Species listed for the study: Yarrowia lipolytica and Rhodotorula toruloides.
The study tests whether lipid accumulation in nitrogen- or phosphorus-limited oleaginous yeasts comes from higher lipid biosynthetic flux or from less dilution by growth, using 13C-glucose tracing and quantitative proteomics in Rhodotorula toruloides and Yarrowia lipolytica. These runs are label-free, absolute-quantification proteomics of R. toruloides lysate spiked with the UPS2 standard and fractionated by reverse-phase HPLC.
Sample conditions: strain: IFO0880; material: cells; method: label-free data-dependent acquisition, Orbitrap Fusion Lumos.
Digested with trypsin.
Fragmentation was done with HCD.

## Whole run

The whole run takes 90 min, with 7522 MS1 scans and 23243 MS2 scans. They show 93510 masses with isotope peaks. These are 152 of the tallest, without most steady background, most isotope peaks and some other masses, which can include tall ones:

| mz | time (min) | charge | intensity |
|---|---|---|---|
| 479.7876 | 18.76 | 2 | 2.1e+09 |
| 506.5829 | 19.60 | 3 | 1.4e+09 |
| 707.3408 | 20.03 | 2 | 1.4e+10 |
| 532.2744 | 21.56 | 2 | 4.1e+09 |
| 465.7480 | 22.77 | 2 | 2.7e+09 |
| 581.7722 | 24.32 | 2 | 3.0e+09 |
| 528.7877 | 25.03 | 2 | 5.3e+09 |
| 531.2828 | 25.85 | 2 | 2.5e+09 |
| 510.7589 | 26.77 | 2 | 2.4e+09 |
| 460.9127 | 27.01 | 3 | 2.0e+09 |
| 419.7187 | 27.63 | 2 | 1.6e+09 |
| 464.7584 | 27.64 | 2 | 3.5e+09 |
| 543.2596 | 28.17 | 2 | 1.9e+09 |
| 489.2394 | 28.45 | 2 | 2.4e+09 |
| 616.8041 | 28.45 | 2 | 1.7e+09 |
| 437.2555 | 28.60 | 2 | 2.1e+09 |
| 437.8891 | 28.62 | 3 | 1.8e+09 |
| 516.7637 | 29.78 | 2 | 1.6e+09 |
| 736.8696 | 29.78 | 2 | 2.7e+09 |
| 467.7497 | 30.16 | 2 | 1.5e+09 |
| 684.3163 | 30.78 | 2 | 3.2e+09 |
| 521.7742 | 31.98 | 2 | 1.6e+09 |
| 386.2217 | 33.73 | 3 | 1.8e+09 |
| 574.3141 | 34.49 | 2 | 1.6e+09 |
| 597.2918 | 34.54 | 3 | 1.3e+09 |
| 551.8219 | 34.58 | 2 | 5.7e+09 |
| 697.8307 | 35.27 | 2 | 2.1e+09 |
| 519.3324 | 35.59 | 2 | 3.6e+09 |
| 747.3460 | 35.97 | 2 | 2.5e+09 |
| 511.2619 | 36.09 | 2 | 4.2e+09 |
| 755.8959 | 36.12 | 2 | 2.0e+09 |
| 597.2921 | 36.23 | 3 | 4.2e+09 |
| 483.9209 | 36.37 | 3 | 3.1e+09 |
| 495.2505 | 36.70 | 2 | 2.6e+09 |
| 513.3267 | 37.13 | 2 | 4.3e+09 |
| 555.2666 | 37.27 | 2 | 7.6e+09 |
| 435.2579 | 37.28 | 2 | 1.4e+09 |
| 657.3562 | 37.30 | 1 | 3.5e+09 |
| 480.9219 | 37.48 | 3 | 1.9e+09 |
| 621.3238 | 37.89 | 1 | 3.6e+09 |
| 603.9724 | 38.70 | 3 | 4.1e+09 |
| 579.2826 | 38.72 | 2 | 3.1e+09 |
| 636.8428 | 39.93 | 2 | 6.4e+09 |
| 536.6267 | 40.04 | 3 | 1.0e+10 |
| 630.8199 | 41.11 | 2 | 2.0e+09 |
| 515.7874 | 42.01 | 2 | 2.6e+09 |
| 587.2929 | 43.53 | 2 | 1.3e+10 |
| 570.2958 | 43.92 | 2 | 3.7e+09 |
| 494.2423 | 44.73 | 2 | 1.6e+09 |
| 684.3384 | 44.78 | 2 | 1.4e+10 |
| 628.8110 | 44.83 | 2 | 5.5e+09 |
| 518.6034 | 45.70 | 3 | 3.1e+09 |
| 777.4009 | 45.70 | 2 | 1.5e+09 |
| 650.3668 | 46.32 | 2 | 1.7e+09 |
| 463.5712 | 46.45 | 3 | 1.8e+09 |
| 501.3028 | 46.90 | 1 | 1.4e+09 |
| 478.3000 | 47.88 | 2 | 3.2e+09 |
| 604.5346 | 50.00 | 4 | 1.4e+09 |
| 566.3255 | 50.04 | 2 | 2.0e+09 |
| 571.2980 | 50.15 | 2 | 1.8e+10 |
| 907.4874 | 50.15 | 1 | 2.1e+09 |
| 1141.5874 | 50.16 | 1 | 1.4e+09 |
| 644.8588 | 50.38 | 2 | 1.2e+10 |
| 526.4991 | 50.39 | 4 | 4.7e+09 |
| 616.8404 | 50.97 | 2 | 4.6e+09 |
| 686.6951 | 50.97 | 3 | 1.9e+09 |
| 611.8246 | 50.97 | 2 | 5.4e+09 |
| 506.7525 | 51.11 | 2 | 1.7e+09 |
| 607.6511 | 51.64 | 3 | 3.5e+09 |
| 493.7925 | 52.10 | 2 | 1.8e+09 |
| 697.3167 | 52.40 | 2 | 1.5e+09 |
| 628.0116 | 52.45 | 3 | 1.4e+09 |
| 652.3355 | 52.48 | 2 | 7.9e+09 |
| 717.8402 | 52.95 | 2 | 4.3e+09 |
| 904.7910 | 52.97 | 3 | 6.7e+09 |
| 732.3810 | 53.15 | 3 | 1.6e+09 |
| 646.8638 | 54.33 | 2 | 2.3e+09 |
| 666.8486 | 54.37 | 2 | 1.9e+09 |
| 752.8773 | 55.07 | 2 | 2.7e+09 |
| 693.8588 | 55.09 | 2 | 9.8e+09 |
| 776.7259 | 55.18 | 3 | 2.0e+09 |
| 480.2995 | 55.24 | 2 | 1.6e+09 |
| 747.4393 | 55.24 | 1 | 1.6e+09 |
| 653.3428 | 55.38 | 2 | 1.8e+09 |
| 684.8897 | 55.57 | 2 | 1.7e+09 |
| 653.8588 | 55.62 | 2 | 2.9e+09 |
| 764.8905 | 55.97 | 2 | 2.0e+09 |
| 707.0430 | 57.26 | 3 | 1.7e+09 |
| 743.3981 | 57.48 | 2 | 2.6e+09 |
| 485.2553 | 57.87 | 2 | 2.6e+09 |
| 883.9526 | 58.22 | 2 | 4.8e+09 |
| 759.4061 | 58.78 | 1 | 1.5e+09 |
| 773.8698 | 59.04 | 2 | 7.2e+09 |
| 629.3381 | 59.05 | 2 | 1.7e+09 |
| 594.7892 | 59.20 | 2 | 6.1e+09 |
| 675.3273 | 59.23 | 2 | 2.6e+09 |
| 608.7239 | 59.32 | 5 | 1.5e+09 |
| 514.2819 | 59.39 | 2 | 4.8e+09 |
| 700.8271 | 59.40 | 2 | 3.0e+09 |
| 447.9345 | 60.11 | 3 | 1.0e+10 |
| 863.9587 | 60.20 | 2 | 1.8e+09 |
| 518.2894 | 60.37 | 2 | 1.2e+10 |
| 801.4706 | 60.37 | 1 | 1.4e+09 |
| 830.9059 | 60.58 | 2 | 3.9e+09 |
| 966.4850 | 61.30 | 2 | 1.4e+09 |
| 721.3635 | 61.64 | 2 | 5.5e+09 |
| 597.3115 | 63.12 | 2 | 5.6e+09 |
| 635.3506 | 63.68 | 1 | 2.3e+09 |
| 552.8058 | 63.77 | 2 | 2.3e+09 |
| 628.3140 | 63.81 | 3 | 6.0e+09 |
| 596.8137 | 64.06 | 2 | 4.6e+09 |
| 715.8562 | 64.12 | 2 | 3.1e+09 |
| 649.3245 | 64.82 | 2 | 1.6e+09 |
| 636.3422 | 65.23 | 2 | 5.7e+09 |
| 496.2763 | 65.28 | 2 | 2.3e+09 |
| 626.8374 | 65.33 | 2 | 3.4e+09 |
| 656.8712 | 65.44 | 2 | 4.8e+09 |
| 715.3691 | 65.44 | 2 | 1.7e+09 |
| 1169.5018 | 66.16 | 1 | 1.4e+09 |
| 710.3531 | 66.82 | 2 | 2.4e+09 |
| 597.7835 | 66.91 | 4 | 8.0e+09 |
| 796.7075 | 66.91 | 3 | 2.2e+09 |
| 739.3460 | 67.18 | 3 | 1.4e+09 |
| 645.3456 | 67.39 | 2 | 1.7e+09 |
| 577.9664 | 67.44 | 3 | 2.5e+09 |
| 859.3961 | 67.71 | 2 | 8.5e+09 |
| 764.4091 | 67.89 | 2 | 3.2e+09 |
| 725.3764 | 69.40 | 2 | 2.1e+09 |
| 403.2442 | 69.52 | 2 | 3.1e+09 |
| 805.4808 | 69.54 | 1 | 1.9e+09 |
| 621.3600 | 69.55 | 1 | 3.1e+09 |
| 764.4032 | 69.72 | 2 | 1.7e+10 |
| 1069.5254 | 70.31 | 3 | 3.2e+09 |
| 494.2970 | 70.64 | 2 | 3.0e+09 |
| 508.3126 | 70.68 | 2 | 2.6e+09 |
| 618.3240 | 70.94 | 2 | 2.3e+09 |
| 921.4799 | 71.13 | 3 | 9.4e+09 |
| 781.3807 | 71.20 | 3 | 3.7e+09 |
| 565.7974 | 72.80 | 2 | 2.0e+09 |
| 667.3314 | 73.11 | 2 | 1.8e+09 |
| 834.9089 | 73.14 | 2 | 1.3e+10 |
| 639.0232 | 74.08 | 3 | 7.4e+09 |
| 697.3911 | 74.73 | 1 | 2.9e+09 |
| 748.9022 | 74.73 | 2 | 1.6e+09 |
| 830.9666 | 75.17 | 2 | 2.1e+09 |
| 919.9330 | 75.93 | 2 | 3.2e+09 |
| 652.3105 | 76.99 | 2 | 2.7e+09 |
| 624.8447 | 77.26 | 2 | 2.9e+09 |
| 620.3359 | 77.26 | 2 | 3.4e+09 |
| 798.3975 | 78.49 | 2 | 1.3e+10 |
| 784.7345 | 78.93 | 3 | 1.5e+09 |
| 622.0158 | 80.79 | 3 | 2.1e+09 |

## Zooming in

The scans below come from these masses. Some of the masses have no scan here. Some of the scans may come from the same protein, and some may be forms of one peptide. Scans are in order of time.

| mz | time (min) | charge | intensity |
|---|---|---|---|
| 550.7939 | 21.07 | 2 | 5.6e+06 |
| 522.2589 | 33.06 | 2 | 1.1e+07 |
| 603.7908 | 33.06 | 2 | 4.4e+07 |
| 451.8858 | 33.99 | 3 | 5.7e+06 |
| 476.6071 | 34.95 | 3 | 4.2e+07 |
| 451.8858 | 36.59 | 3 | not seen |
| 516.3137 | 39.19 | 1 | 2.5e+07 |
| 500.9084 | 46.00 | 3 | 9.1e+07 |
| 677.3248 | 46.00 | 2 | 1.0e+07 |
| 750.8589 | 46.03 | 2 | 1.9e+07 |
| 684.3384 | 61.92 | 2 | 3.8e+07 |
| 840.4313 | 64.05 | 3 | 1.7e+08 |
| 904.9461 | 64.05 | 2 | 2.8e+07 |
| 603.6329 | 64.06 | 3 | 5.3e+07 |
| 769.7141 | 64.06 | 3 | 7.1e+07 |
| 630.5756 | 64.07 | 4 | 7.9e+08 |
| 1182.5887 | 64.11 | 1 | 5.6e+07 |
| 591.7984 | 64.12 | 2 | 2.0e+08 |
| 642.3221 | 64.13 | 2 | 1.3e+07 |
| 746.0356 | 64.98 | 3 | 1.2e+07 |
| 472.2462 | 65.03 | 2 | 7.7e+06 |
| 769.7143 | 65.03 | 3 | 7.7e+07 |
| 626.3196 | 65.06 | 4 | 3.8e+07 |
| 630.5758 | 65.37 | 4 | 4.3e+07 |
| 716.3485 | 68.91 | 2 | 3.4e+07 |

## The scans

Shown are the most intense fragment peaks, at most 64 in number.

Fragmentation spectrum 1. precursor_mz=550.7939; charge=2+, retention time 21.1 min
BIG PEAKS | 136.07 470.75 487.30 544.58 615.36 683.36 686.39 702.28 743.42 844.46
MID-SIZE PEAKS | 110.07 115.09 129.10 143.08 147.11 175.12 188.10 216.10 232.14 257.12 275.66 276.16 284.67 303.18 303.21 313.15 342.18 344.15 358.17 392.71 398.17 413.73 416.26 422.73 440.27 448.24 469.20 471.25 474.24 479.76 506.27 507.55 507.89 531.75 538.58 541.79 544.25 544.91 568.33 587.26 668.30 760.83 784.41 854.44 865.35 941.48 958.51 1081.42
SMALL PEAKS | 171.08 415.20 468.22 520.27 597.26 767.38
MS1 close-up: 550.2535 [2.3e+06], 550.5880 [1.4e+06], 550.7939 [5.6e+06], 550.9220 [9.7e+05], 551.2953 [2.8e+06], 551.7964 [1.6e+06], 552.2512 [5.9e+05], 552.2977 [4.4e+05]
Fragment annotation: 115.09 (a2) | 143.08 (b2) | 175.12 (y1) | 188.10 (int. NT-CO) | 216.10 (int. NT) | 232.14 (y2) | 257.12 (b3) | 303.18 (y3) | 344.15 (int. ANTG) | 358.17 (b4) | 398.17 (b5-NH3) | 413.73 (y9-H2O^2) | 415.20 (b5) | 416.26 (y4) | 422.73 (y9^2) | 468.22 (b6-H2O) | 469.20 (b6-NH3) | 470.75 (y10-H2O^2) | 471.25 (y10-NH3^2) | 479.76 (y10^2) | 487.30 (y5) | 506.27 (y11-H2O^2) | 541.79 (precursor-H2O^2) | 615.36 (y6) | 668.30 (b8-NH3) | 686.39 (y7) | 743.42 (y8) | 844.46 (y9) | 941.48 (y10-NH3) | 958.51 (y10)
Best match: AANTGAQAIAGR (99%)
Protein: Small ribosomal subunit protein uS2 (FGENESH: predicted gene_3.346, A0A061AVR2)

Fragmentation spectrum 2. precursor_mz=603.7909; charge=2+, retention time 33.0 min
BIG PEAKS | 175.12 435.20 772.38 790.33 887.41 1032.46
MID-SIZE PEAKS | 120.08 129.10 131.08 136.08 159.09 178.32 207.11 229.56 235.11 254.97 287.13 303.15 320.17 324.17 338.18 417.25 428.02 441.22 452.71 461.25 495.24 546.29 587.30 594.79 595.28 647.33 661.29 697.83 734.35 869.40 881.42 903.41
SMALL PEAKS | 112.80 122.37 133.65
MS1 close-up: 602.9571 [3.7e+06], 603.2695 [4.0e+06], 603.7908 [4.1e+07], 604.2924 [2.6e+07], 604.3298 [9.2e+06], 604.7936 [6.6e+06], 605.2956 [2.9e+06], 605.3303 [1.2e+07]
Fragment annotation: 136.08 (Y immonium) | 175.12 (y1) | 287.13 (y2-NH3) | 303.15 (b2-NH3) | 320.17 (b2) | 417.25 (y3) | 435.20 (b3) | 546.29 (y4) | 594.79 (precursor-H2O^2) | 595.28 (precursor-NH3^2) | 661.29 (b5) | 772.38 (y6) | 790.33 (b6) | 869.40 (y7-H2O) | 887.41 (y7) | 903.41 (b7) | 1032.46 (b8)
Best match: YRDPEEIER (99%)
Protein: Small ribosomal subunit protein uS2 (FGENESH: predicted gene_3.346, A0A061AVR2)

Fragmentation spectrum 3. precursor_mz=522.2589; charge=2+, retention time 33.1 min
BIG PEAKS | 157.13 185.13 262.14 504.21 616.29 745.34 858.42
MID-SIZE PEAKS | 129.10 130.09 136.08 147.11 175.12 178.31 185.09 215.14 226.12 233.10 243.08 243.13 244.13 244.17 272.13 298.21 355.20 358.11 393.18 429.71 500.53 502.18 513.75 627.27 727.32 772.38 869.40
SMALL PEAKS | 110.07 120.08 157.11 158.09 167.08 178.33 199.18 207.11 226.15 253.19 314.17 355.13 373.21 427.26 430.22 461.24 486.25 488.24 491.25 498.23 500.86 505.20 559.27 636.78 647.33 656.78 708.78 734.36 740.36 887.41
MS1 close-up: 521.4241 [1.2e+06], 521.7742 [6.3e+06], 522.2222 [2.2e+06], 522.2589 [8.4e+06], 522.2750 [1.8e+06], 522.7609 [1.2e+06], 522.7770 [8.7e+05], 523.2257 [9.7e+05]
Against scan 2, this peptide measures about 163.06 Da lighter. The two peak together, so the shorter may have broken off the longer in the ion source. The peaks in common include that scan's y1, y6 and y7. Shifted by that mass: scan 2's b3 to 272.13 (b2 here), b5 to 498.23 (b4 here), b6 to 627.27 (b5 here), b7 to 740.36 (b6 here), b8 to 869.40 (b7 here).
Fragment annotation: 157.11 (y1-H2O) | 158.09 (y1-NH3) | 175.12 (y1) | 272.13 (b2) | 498.23 (b4) | 513.75 (precursor-NH3^2) | 627.27 (b5) | 740.36 (b6) | 772.38 (y6) | 869.40 (b7) | 887.41 (y7)
Best match: RDPEEIER (85%)
Protein: Small ribosomal subunit protein uS2 (FGENESH: predicted gene_3.346, A0A061AVR2)

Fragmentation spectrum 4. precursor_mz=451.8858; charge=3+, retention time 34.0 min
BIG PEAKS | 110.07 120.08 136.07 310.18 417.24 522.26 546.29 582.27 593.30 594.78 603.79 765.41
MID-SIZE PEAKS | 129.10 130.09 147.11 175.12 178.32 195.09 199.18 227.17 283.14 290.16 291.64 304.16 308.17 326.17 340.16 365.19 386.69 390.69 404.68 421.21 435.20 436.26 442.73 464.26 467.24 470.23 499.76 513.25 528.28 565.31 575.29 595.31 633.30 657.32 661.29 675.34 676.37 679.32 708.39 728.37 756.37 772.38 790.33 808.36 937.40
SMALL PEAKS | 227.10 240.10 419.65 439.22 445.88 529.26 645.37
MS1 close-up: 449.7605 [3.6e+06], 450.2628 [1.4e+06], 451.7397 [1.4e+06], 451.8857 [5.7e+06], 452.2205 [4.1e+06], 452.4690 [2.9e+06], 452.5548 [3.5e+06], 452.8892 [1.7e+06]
Compared with scan 2, this peptide measures about 147.07 Da heavier. The peaks in common include that scan's y1, y3, y4 and y6. Shifted by that mass: that scan's b2 to 467.24 (b3 here), b3 to 582.27 (b4 here), b5 to 808.36 (b6 here), b6 to 937.40 (b7 here).
Fragment annotation: 120.08 (F immonium) | 136.07 (Y immonium) | 175.12 (y1) | 227.10 (int. PE) | 283.14 (a2) | 291.64 (b4^2) | 304.16 (y2) | 340.16 (b5^2) | 386.69 (y6^2) | 404.68 (b6^2) | 417.24 (y3) | 435.20 (y7-H2O^2) | 445.88 (precursor-H2O^3) | 467.24 (b3) | 513.25 (y8-H2O^2) | 522.26 (y8^2) | 528.28 (y4-H2O) | 529.26 (y4-NH3) | 546.29 (y4) | 582.27 (b4) | 594.78 (y9-H2O^2) | 603.79 (y9^2) | 657.32 (y5-H2O) | 679.32 (b5) | 772.38 (y6) | 808.36 (b6) | 937.40 (b7)
Best match: FYRDPEEIER (99%)
Protein: Small ribosomal subunit protein uS2 (FGENESH: predicted gene_3.346, A0A061AVR2)

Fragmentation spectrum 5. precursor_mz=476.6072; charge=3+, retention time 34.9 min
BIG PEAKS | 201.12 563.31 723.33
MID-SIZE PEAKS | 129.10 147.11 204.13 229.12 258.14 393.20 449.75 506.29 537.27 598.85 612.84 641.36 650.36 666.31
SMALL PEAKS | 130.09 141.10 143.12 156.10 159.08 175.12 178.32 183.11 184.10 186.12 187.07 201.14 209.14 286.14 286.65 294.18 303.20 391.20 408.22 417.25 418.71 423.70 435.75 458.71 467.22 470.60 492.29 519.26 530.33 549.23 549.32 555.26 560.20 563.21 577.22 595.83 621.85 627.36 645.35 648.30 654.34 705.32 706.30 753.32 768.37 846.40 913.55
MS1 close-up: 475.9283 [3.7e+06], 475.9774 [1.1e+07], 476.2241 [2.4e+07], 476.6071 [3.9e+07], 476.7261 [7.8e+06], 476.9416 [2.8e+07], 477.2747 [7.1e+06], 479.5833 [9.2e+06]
Fragment annotation: 129.10 (y1-H2O) | 130.09 (y1-NH3) | 147.11 (y1) | 186.12 (y2-H2O) | 204.13 (y2) | 258.14 (b4^2) | 286.65 (b5^2) | 303.20 (y3) | 393.20 (b7^2) | 417.25 (y4) | 449.75 (b8^2) | 470.60 (precursor-H2O^3) | 506.29 (b9^2) | 530.33 (y5) | 555.26 (b5-NH3) | 563.31 (b10^2) | 612.84 (b11^2) | 627.36 (y12-H2O^2) | 641.36 (b12^2) | 654.34 (b6-NH3) | 768.37 (b7-NH3) | 913.55 (y9)
Best match: RRSDGVNIINVGK (99%)
Protein: Small ribosomal subunit protein uS2 (FGENESH: predicted gene_3.346, A0A061AVR2)
Probable second peptide in the scan: DLGEENFK, charge 2, m/z 476.22; its peaks: 229.12 (b2) | 286.14 (b3) | 294.18 (y2) | 408.22 (y3) | 537.27 (y4) | 666.31 (y5) | 723.33 (y6)

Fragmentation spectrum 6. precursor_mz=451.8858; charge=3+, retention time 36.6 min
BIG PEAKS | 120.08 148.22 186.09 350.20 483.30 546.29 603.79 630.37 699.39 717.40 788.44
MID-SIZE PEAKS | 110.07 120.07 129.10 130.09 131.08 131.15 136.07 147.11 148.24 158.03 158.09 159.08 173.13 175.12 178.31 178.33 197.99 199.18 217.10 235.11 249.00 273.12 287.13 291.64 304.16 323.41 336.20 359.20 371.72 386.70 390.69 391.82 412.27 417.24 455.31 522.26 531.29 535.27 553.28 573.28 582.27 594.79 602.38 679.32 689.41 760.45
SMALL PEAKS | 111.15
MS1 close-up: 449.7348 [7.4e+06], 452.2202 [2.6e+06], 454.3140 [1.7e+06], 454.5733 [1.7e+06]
Same precursor as scan 4, but 3 min later. Recurring here: that scan's b5, y1, y2, y3, y4, y6^2, y8^2 and y9^2.
Fragment annotation: 120.08 (F immonium) | 136.07 (Y immonium) | 158.09 (y1-NH3) | 175.12 (y1) | 287.13 (y2-NH3) | 291.64 (b4^2) | 304.16 (y2) | 386.70 (y6^2) | 417.24 (y3) | 522.26 (y8^2) | 546.29 (y4) | 582.27 (b4) | 594.79 (y9-H2O^2) | 603.79 (y9^2) | 679.32 (b5)
Best match: FYRDPEEIER (99%)
Protein: Small ribosomal subunit protein uS2 (FGENESH: predicted gene_3.346, A0A061AVR2)

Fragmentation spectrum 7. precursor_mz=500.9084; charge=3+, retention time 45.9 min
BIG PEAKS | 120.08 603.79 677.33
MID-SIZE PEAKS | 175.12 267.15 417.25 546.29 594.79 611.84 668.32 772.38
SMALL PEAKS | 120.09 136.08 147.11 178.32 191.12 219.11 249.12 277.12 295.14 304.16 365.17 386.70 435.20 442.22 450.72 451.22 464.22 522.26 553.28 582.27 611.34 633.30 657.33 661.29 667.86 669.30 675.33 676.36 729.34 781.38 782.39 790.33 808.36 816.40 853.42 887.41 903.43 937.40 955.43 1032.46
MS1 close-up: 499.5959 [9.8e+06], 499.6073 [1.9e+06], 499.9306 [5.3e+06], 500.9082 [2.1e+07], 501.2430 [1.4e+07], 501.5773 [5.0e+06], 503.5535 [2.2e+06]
Compared with scan 4, this peptide measures about 147.07 Da heavier. Recurring here: that scan's y1, y2, y3, y4, y6, y6^2, y8^2 and y9^2. Shifted by that mass, divided by the ion's charge: that scan's b4 to 729.34 (b5 here), b4^2 to 365.17 (b5^2 here), b6 to 955.43 (b7 here).
Fragment annotation: 120.08 (F immonium) | 136.08 (Y immonium) | 175.12 (y1) | 267.15 (a2) | 295.14 (b2) | 304.16 (y2) | 365.17 (b5^2) | 386.70 (y6^2) | 417.25 (y3) | 435.20 (int. YRD) | 522.26 (y8^2) | 546.29 (y4) | 582.27 (int. FYRD) | 594.79 (y9-H2O^2) | 603.79 (y9^2) | 668.32 (y10-H2O^2) | 675.33 (y5) | 677.33 (y10^2) | 729.34 (b5) | 772.38 (y6) | 887.41 (y7) | 955.43 (b7)
Best match: FFYRDPEEIER (99%)
Protein: Small ribosomal subunit protein uS2 (FGENESH: predicted gene_3.346, A0A061AVR2)

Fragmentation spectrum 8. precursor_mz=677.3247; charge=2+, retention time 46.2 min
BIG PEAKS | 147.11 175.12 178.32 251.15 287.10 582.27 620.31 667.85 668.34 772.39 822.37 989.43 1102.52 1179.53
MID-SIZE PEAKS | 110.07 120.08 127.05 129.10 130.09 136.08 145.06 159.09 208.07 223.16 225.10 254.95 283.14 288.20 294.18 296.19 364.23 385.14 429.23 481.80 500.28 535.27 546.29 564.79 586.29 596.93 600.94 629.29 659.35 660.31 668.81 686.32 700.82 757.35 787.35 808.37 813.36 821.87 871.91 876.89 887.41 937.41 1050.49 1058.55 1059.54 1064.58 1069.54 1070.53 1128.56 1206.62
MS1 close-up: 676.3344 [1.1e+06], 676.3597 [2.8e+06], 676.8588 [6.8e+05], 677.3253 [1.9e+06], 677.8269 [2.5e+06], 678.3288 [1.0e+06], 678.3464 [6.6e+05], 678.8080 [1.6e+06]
The same neutral mass as scan 4, in a different charge state, but 12 min later. Shared peaks include that scan's b4, b6, b7, y1, y4 and y6.
Fragment annotation: 120.08 (F immonium) | 136.08 (Y immonium) | 175.12 (y1) | 283.14 (a2) | 546.29 (y4) | 582.27 (b4) | 668.81 (precursor-NH3^2) | 772.39 (y6) | 808.37 (b6) | 887.41 (y7) | 937.41 (b7) | 1050.49 (b8) | 1179.53 (b9)
Best match: FYRDPEEIER (99%)
Protein: Small ribosomal subunit protein uS2 (FGENESH: predicted gene_3.346, A0A061AVR2)

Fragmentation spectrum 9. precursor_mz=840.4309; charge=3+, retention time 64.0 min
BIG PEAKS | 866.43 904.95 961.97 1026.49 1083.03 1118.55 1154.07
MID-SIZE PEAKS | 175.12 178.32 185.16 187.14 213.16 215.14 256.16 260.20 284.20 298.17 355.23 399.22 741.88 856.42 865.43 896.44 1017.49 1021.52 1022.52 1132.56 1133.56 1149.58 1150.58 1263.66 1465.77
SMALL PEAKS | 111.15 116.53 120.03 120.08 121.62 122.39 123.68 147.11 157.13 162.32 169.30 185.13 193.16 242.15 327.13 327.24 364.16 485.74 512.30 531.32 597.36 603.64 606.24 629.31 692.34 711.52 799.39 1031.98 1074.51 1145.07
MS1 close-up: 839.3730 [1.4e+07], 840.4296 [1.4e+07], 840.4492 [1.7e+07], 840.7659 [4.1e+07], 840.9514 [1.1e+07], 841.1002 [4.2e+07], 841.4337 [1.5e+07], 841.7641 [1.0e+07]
Fragment annotation: 157.13 (int. IA-CO) | 175.12 (y1) | 185.13 (int. IA) | 185.16 (a2) | 213.16 (b2) | 256.16 (int. IAA) | 284.20 (b3) | 327.13 (int. PND) | 327.24 (a4) | 355.23 (b4) | 597.36 (b6) | 629.31 (y5) | 692.34 (y11^2) | 741.88 (y12^2) | 799.39 (y13^2) | 856.42 (y14^2) | 896.44 (y15-NH3^2) | 904.95 (y15^2) | 961.97 (y16^2) | 1017.49 (y17-H2O^2) | 1026.49 (y17^2) | 1074.51 (y18-NH3^2) | 1083.03 (y18^2) | 1118.55 (y19^2) | 1145.07 (y20-H2O^2) | 1154.07 (y20^2)
Best match: VIAAIENPNDVC(nem)VISARPYGHR (99%)
Protein: Small ribosomal subunit protein uS2 (FGENESH: predicted gene_3.346, A0A061AVR2)

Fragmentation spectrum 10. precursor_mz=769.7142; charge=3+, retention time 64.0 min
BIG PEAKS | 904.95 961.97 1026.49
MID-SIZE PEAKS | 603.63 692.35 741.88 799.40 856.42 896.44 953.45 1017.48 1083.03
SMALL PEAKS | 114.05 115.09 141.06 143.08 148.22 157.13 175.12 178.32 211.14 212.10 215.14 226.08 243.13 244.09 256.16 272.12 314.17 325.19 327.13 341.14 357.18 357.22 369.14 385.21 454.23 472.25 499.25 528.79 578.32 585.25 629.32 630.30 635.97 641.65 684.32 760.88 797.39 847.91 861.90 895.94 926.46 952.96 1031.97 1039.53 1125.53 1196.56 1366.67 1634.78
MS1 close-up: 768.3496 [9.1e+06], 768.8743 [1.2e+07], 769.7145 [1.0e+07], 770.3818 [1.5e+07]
Relative to scan 9, this peptide measures about 212.15 Da lighter. The two peak together, so the shorter may have broken off the longer in the ion source. Recurring here: that scan's y11^2, y12^2, y13^2, y14^2, y15^2, y16^2, y17^2 and y18^2. Shifted by that mass: scan 9's b4 to 143.08 (b2 here), b6 to 385.21 (b4 here).
Fragment annotation: 115.09 (a2) | 143.08 (b2) | 175.12 (y1) | 212.10 (int. NP) | 215.14 (int. IE-CO) | 226.08 (int. EN-H2O) | 243.13 (int. IE) | 244.09 (int. EN) | 256.16 (b3) | 314.17 (int. AIE) | 327.13 (int. PND) | 341.14 (int. ENP) | 357.18 (int. IEN) | 385.21 (b4) | 454.23 (int. IENP) | 472.25 (y8^2) | 499.25 (b5) | 528.79 (y9^2) | 578.32 (y10^2) | 629.32 (y5) | 692.35 (y11^2) | 741.88 (y12^2) | 799.40 (y13^2) | 847.91 (y14-NH3^2) | 856.42 (y14^2) | 895.94 (y15-H2O^2) | 896.44 (y15-NH3^2) | 904.95 (y15^2) | 926.46 (y8-NH3) | 952.96 (y16-H2O^2) | 953.45 (y16-NH3^2) | 961.97 (y16^2) | 1017.48 (y17-H2O^2) | 1026.49 (y17^2) | 1039.53 (y9-NH3) | 1083.03 (y18^2) | 1366.67 (y11-NH3)
Best match: AAIENPNDVC(nem)VISARPYGHR (99%)
Protein: Small ribosomal subunit protein uS2 (FGENESH: predicted gene_3.346, A0A061AVR2)

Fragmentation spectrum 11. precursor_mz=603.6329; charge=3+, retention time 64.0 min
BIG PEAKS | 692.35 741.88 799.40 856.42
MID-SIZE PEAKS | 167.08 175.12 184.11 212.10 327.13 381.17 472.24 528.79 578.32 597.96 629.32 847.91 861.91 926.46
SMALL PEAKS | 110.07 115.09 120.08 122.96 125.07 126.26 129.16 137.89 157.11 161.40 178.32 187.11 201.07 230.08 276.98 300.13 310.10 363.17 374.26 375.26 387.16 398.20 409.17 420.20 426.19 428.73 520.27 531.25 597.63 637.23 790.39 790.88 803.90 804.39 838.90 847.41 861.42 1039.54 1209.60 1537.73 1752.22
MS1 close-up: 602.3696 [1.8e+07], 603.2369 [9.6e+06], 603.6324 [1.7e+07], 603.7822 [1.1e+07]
Relative to scan 10, this peptide measures about 498.24 Da lighter. The two peak together, so the shorter may have broken off the longer in the ion source. Recurring here: that scan's y5, y8^2, y9^2, y10^2, y11^2, y12^2, y13^2 and y14^2.
Fragment annotation: 110.07 (H immonium) | 157.11 (y1-H2O) | 175.12 (y1) | 184.11 (a2) | 212.10 (b2) | 230.08 (int. ND) | 310.10 (b3-NH3) | 327.13 (b3) | 398.20 (a4) | 409.17 (b4-NH3) | 426.19 (b4) | 428.73 (y7^2) | 472.24 (y8^2) | 520.27 (y9-NH3^2) | 528.79 (y9^2) | 578.32 (y10^2) | 597.63 (precursor-H2O^3) | 597.96 (precursor-NH3^3) | 629.32 (y5) | 637.23 (b5-NH3) | 692.35 (y11^2) | 741.88 (y12^2) | 790.39 (y13-H2O^2) | 790.88 (y13-NH3^2) | 799.40 (y13^2) | 847.41 (y14-H2O^2) | 847.91 (y14-NH3^2) | 856.42 (y14^2) | 926.46 (y8-NH3) | 1039.54 (y9-NH3)
Best match: PNDVC(nem)VISARPYGHR (99%)
Protein: Small ribosomal subunit protein uS2 (FGENESH: predicted gene_3.346, A0A061AVR2)

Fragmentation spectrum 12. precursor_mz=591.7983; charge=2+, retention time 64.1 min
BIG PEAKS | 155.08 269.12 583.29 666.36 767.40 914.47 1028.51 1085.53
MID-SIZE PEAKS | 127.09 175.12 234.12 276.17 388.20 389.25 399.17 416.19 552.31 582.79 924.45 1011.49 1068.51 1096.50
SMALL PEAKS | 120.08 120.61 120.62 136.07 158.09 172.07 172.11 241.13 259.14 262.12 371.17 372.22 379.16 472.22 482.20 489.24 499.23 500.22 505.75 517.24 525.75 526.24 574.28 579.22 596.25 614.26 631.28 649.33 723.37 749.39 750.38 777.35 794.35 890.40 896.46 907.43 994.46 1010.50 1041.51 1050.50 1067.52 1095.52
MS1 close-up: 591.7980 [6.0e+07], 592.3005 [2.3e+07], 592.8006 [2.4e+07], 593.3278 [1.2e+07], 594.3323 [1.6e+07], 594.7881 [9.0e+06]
Fragment annotation: 120.08 (F immonium) | 127.09 (a2) | 136.07 (Y immonium) | 155.08 (b2) | 158.09 (y1-NH3) | 172.07 (int. GN) | 175.12 (y1) | 234.12 (int. NF-CO) | 241.13 (a3) | 259.14 (y2-NH3) | 262.12 (int. NF) | 269.12 (b3) | 276.17 (y2) | 372.22 (y3-NH3) | 379.16 (int. TNY) | 388.20 (a4) | 389.25 (y3) | 399.17 (b4-NH3) | 416.19 (b4) | 499.23 (b5-H2O) | 500.22 (b5-NH3) | 505.75 (y8-H2O^2) | 517.24 (b5) | 552.31 (y4) | 582.79 (precursor-H2O^2) | 583.29 (precursor-NH3^2) | 614.26 (b6-NH3) | 631.28 (b6) | 649.33 (y5-NH3) | 666.36 (y5) | 749.39 (y6-H2O) | 750.38 (y6-NH3) | 767.40 (y6) | 794.35 (b7) | 890.40 (b8-NH3) | 896.46 (y7-H2O) | 907.43 (b8) | 914.47 (y7) | 1010.50 (y8-H2O) | 1011.49 (y8-NH3) | 1028.51 (y8) | 1067.52 (y9-H2O) | 1068.51 (y9-NH3) | 1085.53 (y9)
Best match: PGNFTNYITR (99%)
Protein: Small ribosomal subunit protein uS2 (FGENESH: predicted gene_3.346, A0A061AVR2)

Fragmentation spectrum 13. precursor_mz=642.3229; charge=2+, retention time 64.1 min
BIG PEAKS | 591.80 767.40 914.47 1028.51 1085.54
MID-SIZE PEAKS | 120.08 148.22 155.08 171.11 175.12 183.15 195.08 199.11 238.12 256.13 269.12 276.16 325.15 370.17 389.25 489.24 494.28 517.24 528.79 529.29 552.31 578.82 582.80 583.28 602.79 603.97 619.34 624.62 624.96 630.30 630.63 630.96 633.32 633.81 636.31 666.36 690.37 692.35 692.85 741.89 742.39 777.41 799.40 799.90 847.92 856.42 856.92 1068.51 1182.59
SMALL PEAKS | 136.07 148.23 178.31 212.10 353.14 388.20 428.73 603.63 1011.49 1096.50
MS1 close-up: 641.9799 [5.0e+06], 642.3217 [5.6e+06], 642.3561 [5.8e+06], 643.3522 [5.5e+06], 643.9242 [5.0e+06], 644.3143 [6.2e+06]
Compared with scan 12, the neutral mass is about 101.05 Da heavier. The two peak together, so the shorter may have broken off the longer in the ion source. Shared peaks include scan 12's y2, y3, y4, y5, y6, y7, y8 and y9. Moved by the same mass: that scan's b2 to 256.13 (b3 here), b3 to 370.17 (b4 here), b4 to 517.24 (b5 here).
Fragment annotation: 120.08 (F immonium) | 136.07 (Y immonium) | 155.08 (int. PG) | 171.11 (a2) | 175.12 (y1) | 199.11 (b2) | 238.12 (b3-H2O) | 256.13 (b3) | 269.12 (int. PGN) | 276.16 (y2) | 353.14 (b4-NH3) | 370.17 (b4) | 389.25 (y3) | 489.24 (a5) | 517.24 (b5) | 552.31 (y4) | 582.80 (y10-H2O^2) | 583.28 (y10-NH3^2) | 591.80 (y10^2) | 633.32 (precursor-H2O^2) | 633.81 (precursor-NH3^2) | 666.36 (y5) | 767.40 (y6) | 914.47 (y7) | 1011.49 (y8-NH3) | 1028.51 (y8) | 1068.51 (y9-NH3) | 1085.54 (y9) | 1182.59 (y10)
Best match: TPGNFTNYITR (99%)
Protein: Small ribosomal subunit protein uS2 (FGENESH: predicted gene_3.346, A0A061AVR2)

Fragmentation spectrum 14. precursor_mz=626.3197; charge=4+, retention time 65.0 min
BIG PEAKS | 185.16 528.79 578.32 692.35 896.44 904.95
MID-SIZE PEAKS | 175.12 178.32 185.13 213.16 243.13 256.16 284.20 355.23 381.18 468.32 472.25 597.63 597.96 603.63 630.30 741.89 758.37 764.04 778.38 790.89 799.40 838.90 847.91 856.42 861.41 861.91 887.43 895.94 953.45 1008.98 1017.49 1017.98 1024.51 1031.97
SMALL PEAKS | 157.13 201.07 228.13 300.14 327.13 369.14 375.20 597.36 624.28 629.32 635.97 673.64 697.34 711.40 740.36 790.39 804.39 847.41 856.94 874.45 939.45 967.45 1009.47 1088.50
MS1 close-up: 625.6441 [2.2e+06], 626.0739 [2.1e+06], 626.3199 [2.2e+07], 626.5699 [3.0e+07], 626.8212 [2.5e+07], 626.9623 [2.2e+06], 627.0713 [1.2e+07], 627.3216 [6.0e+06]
Against scan 9, the neutral mass is about 17.02 Da lighter. Recurring here: scan 9's b3, b4, b6, y1, y5, y11^2, y12^2 and y13^2. Moved by the same mass, divided by the ion's charge: that scan's y14^2 to 847.91, y15^2 to 896.44, y16^2 to 953.45, y17^2 to 1017.98.
Fragment annotation: 157.13 (int. IA-CO) | 175.12 (y1) | 185.13 (int. IA) | 185.16 (a2) | 213.16 (b2) | 243.13 (int. IE) | 256.16 (int. IAA) | 284.20 (b3) | 355.23 (b4) | 468.32 (b5) | 472.25 (y8^2) | 528.79 (y9^2) | 578.32 (y10^2) | 597.36 (b6) | 597.96 (y15^3) | 629.32 (y5) | 635.97 (y16^3) | 692.35 (y11^2) | 711.40 (b7) | 740.36 (y19^3) | 741.89 (y12^2) | 764.04 (y20^3) | 790.39 (y13-H2O^2) | 790.89 (y13-NH3^2) | 799.40 (y13^2) | 838.90 (y14-H2O^2) | 847.91 (y14^2) | 887.43 (y15-H2O^2) | 896.44 (y15^2) | 953.45 (y16^2) | 1008.98 (y17-H2O^2) | 1009.47 (y17-NH3^2) | 1017.98 (y17^2)
Best match: VIAAIENPN(-nh3)DVC(nem)VISARPYGHR (60%); else VIAAIEN(-nh3)PNDVC(nem)VISARPYGHR (10%)
Positional isomers that this scan does not fully resolve.
Protein: Small ribosomal subunit protein uS2 (FGENESH: predicted gene_3.346, A0A061AVR2), if the peptide is right

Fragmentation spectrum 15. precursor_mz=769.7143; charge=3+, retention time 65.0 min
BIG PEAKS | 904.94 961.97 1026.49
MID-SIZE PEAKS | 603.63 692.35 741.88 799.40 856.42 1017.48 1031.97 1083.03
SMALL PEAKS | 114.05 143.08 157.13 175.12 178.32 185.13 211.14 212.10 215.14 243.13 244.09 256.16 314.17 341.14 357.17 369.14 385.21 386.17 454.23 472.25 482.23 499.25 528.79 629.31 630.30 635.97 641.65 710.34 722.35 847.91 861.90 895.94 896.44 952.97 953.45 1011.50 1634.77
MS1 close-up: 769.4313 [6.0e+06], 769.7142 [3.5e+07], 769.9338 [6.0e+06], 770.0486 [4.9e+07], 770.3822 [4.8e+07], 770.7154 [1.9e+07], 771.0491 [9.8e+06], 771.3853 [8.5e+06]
The same precursor as scan 10. Recurring here: that scan's y11^2, y12^2, y13^2, y14^2, y15^2, y16^2, y17^2 and y18^2.
Fragment annotation: 143.08 (b2) | 157.13 (int. AI-CO) | 175.12 (y1) | 185.13 (int. AI) | 212.10 (int. NP) | 215.14 (int. IE-CO) | 243.13 (int. IE) | 244.09 (int. EN) | 256.16 (b3) | 314.17 (int. AIE) | 341.14 (int. ENP) | 357.17 (int. IEN) | 385.21 (b4) | 454.23 (int. IENP) | 472.25 (y8^2) | 482.23 (b5-NH3) | 499.25 (b5) | 528.79 (y9^2) | 629.31 (y5) | 692.35 (y11^2) | 710.34 (b7) | 722.35 (y18^3) | 741.88 (y12^2) | 799.40 (y13^2) | 847.91 (y14-NH3^2) | 856.42 (y14^2) | 895.94 (y15-H2O^2) | 896.44 (y15-NH3^2) | 904.94 (y15^2) | 953.45 (y16-NH3^2) | 961.97 (y16^2) | 1017.48 (y17-H2O^2) | 1026.49 (y17^2) | 1083.03 (y18^2)
Best match: AAIENPNDVC(nem)VISARPYGHR (99%)
Protein: Small ribosomal subunit protein uS2 (FGENESH: predicted gene_3.346, A0A061AVR2)

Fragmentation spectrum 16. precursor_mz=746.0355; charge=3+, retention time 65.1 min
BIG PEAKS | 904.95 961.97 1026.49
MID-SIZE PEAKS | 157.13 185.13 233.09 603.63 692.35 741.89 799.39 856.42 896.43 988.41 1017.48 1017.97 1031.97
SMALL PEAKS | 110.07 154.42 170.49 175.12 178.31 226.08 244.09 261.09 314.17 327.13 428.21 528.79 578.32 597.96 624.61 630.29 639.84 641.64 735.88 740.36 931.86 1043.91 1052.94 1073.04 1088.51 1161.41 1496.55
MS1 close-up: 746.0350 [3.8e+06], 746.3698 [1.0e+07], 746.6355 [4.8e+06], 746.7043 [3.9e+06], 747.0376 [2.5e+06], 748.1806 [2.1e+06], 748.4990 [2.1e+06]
Compared with scan 10, the neutral mass is about 71.04 Da lighter. The peaks in common include that scan's y10^2, y11^2, y12^2, y13^2, y14^2, y15^2, y16^2 and y17^2. Shifted by that mass: scan 10's b3 to 185.13 (b2 here), b4 to 314.17 (b3 here), b5 to 428.21 (b4 here).
Fragment annotation: 110.07 (H immonium) | 157.13 (a2) | 175.12 (y1) | 185.13 (b2) | 226.08 (int. EN-H2O) | 244.09 (int. EN) | 314.17 (b3) | 428.21 (b4) | 528.79 (y9^2) | 578.32 (y10^2) | 641.64 (y16^3) | 692.35 (y11^2) | 740.36 (precursor-NH3^3) | 741.89 (y12^2) | 799.39 (y13^2) | 856.42 (y14^2) | 896.43 (y15-NH3^2) | 904.95 (y15^2) | 961.97 (y16^2) | 1017.48 (y17-H2O^2) | 1017.97 (y17-NH3^2) | 1026.49 (y17^2)
Best match: AIENPNDVC(nem)VISARPYGHR (99%)
Protein: Small ribosomal subunit protein uS2 (FGENESH: predicted gene_3.346, A0A061AVR2)

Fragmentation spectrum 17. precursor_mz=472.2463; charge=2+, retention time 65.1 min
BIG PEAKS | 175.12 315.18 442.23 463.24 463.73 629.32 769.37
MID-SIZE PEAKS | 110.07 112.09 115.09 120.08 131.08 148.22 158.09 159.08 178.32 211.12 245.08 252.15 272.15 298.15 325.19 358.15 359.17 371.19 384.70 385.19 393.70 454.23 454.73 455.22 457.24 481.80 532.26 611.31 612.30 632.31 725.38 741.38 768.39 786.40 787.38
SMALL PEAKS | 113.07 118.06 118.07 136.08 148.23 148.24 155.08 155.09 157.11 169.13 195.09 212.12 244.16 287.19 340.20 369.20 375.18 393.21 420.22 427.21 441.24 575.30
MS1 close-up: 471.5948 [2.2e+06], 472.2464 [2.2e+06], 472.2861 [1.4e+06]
Fragment annotation: 110.07 (H immonium) | 112.09 (R-NH3 immonium) | 131.08 (a2) | 136.08 (Y immonium) | 157.11 (y1-H2O) | 158.09 (y1-NH3) | 159.08 (b2) | 175.12 (y1) | 195.09 (int. GH) | 287.19 (a3) | 298.15 (b3-NH3) | 315.18 (b3) | 369.20 (y3) | 384.70 (y6-NH3^2) | 385.19 (b7^2) | 393.21 (y6^2) | 420.22 (y7-NH3^2) | 463.24 (precursor-H2O^2) | 463.73 (precursor-NH3^2) | 575.30 (b5) | 629.32 (y5) | 632.31 (b6) | 741.38 (a7) | 768.39 (y6-NH3) | 769.37 (b7)
Best match: SARPYGHR (98%)
Protein: Small ribosomal subunit protein uS2 (FGENESH: predicted gene_3.346, A0A061AVR2)

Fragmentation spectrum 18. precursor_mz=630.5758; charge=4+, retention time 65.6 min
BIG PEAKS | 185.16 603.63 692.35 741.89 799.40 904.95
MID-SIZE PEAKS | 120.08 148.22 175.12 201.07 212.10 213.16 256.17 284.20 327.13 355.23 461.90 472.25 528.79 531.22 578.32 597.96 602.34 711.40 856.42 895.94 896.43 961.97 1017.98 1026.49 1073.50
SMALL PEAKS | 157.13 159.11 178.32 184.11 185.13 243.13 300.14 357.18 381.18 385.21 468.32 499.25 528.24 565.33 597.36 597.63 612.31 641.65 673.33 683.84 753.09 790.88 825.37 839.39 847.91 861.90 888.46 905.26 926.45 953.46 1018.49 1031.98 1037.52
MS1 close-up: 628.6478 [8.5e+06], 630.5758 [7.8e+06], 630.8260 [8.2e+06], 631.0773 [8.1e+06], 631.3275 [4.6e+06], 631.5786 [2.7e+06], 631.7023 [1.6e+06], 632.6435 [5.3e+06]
The same neutral mass as scan 9, in a different charge state, but 2 min later. Recurring here: that scan's y1, y11^2, y12^2, y13^2, y14^2, y15^2, y16^2 and y17^2.
Fragment annotation: 157.13 (int. IA-CO) | 175.12 (y1) | 184.11 (int. NP-CO) | 185.13 (int. IA) | 185.16 (a2) | 212.10 (int. NP) | 213.16 (b2) | 243.13 (int. IE) | 256.17 (int. IAA) | 284.20 (b3) | 327.13 (int. PND) | 355.23 (b4) | 357.18 (int. IEN) | 461.90 (y11^3) | 468.32 (b5) | 472.25 (y8^2) | 528.79 (y9^2) | 578.32 (y10^2) | 597.36 (b6) | 603.63 (y15^3) | 641.65 (y16^3) | 683.84 (y11-NH3^2) | 692.35 (y11^2) | 711.40 (b7) | 741.89 (y12^2) | 790.88 (y13-NH3^2) | 799.40 (y13^2) | 847.91 (y14-NH3^2) | 856.42 (y14^2) | 895.94 (y15-H2O^2) | 896.43 (y15-NH3^2) | 904.95 (y15^2) | 953.46 (y16-NH3^2) | 961.97 (y16^2) | 1017.98 (y17-NH3^2) | 1026.49 (y17^2) | 1037.52 (b10)
Best match: VIAAIENPNDVC(nem)VISARPYGHR (99%)
Protein: Small ribosomal subunit protein uS2 (FGENESH: predicted gene_3.346, A0A061AVR2)

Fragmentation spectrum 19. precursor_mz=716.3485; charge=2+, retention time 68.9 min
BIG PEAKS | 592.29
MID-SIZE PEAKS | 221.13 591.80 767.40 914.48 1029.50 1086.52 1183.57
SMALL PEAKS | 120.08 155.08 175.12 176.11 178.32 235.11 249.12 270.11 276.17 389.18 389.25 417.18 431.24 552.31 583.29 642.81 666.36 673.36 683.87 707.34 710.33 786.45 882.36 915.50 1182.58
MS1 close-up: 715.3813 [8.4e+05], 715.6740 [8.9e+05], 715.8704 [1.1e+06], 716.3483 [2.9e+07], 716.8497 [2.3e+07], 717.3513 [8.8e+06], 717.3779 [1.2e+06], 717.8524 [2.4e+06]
Compared with scan 13, the neutral mass is about 148.05 Da heavier. The peaks in common include scan 13's y1, y2, y3, y4, y5, y6 and y7.
Fragment annotation: 120.08 (F immonium) | 155.08 (int. PG) | 175.12 (y1) | 221.13 (a2) | 249.12 (b2) | 270.11 (int. PGN(deam)) | 276.17 (y2) | 389.25 (y3) | 417.18 (int. PGN(deam)F) | 552.31 (y4) | 583.29 (y10-H2O^2) | 592.29 (y10^2) | 642.81 (y11^2) | 666.36 (y5) | 707.34 (precursor-H2O^2) | 767.40 (y6) | 914.48 (y7) | 1029.50 (y8) | 1086.52 (y9) | 1183.57 (y10)
Best match: FTPGN(deam)FTNYITR (99%)
Protein: Small ribosomal subunit protein uS2 (FGENESH: predicted gene_3.346, A0A061AVR2)

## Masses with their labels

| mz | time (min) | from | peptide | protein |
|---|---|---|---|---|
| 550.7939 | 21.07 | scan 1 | AANTGAQAIAGR | Small ribosomal subunit protein uS2 (A0A061AVR2) |
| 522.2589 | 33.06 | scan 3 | RDPEEIER | Small ribosomal subunit protein uS2 (A0A061AVR2) |
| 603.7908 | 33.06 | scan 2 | YRDPEEIER | Small ribosomal subunit protein uS2 (A0A061AVR2) |
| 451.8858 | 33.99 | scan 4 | FYRDPEEIER | Small ribosomal subunit protein uS2 (A0A061AVR2) |
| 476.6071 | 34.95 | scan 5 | RRSDGVNIINVGK | Small ribosomal subunit protein uS2 (A0A061AVR2) |
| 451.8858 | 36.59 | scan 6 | FYRDPEEIER | Small ribosomal subunit protein uS2 (A0A061AVR2) |
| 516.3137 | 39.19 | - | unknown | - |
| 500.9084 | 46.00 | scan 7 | FFYRDPEEIER | Small ribosomal subunit protein uS2 (A0A061AVR2) |
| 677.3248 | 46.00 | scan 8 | FYRDPEEIER | Small ribosomal subunit protein uS2 (A0A061AVR2) |
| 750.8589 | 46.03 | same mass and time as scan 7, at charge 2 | FFYRDPEEIER | Small ribosomal subunit protein uS2 (A0A061AVR2) |
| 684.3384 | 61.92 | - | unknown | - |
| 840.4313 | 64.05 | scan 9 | VIAAIENPNDVC(nem)VISARPYGHR | Small ribosomal subunit protein uS2 (A0A061AVR2) |
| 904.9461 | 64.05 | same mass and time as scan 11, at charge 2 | PNDVC(nem)VISARPYGHR | Small ribosomal subunit protein uS2 (A0A061AVR2) |
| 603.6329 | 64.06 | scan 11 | PNDVC(nem)VISARPYGHR | Small ribosomal subunit protein uS2 (A0A061AVR2) |
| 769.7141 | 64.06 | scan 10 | AAIENPNDVC(nem)VISARPYGHR | Small ribosomal subunit protein uS2 (A0A061AVR2) |
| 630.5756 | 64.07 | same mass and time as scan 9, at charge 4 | VIAAIENPNDVC(nem)VISARPYGHR | Small ribosomal subunit protein uS2 (A0A061AVR2) |
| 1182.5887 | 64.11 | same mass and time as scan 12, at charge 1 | PGNFTNYITR | Small ribosomal subunit protein uS2 (A0A061AVR2) |
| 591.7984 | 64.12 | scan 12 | PGNFTNYITR | Small ribosomal subunit protein uS2 (A0A061AVR2) |
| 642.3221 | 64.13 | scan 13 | TPGNFTNYITR | Small ribosomal subunit protein uS2 (A0A061AVR2) |
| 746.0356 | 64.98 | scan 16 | AIENPNDVC(nem)VISARPYGHR | Small ribosomal subunit protein uS2 (A0A061AVR2) |
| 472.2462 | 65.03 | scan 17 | SARPYGHR | Small ribosomal subunit protein uS2 (A0A061AVR2) |
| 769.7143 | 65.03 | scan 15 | AAIENPNDVC(nem)VISARPYGHR | Small ribosomal subunit protein uS2 (A0A061AVR2) |
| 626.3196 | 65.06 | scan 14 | VIAAIENPN(-nh3)DVC(nem)VISARPYGHR (uncertain) | Small ribosomal subunit protein uS2 (A0A061AVR2), if the peptide is right |
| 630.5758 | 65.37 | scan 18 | VIAAIENPNDVC(nem)VISARPYGHR | Small ribosomal subunit protein uS2 (A0A061AVR2) |
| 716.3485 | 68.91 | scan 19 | FTPGN(deam)FTNYITR | Small ribosomal subunit protein uS2 (A0A061AVR2) |

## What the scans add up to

- Scans 1, 2, 3, 4, 5, 6, 7, 8, 9, 10, 11, 12, 13, 15, 16, 17, 18 and 19: 14 peptides of Small ribosomal subunit protein uS2 (FGENESH: predicted gene_3.346, A0A061AVR2). These scans cover residues 43-55, 66-87, 93-116 and 205-215 of its 293 residues. Scan 14 may belong here too.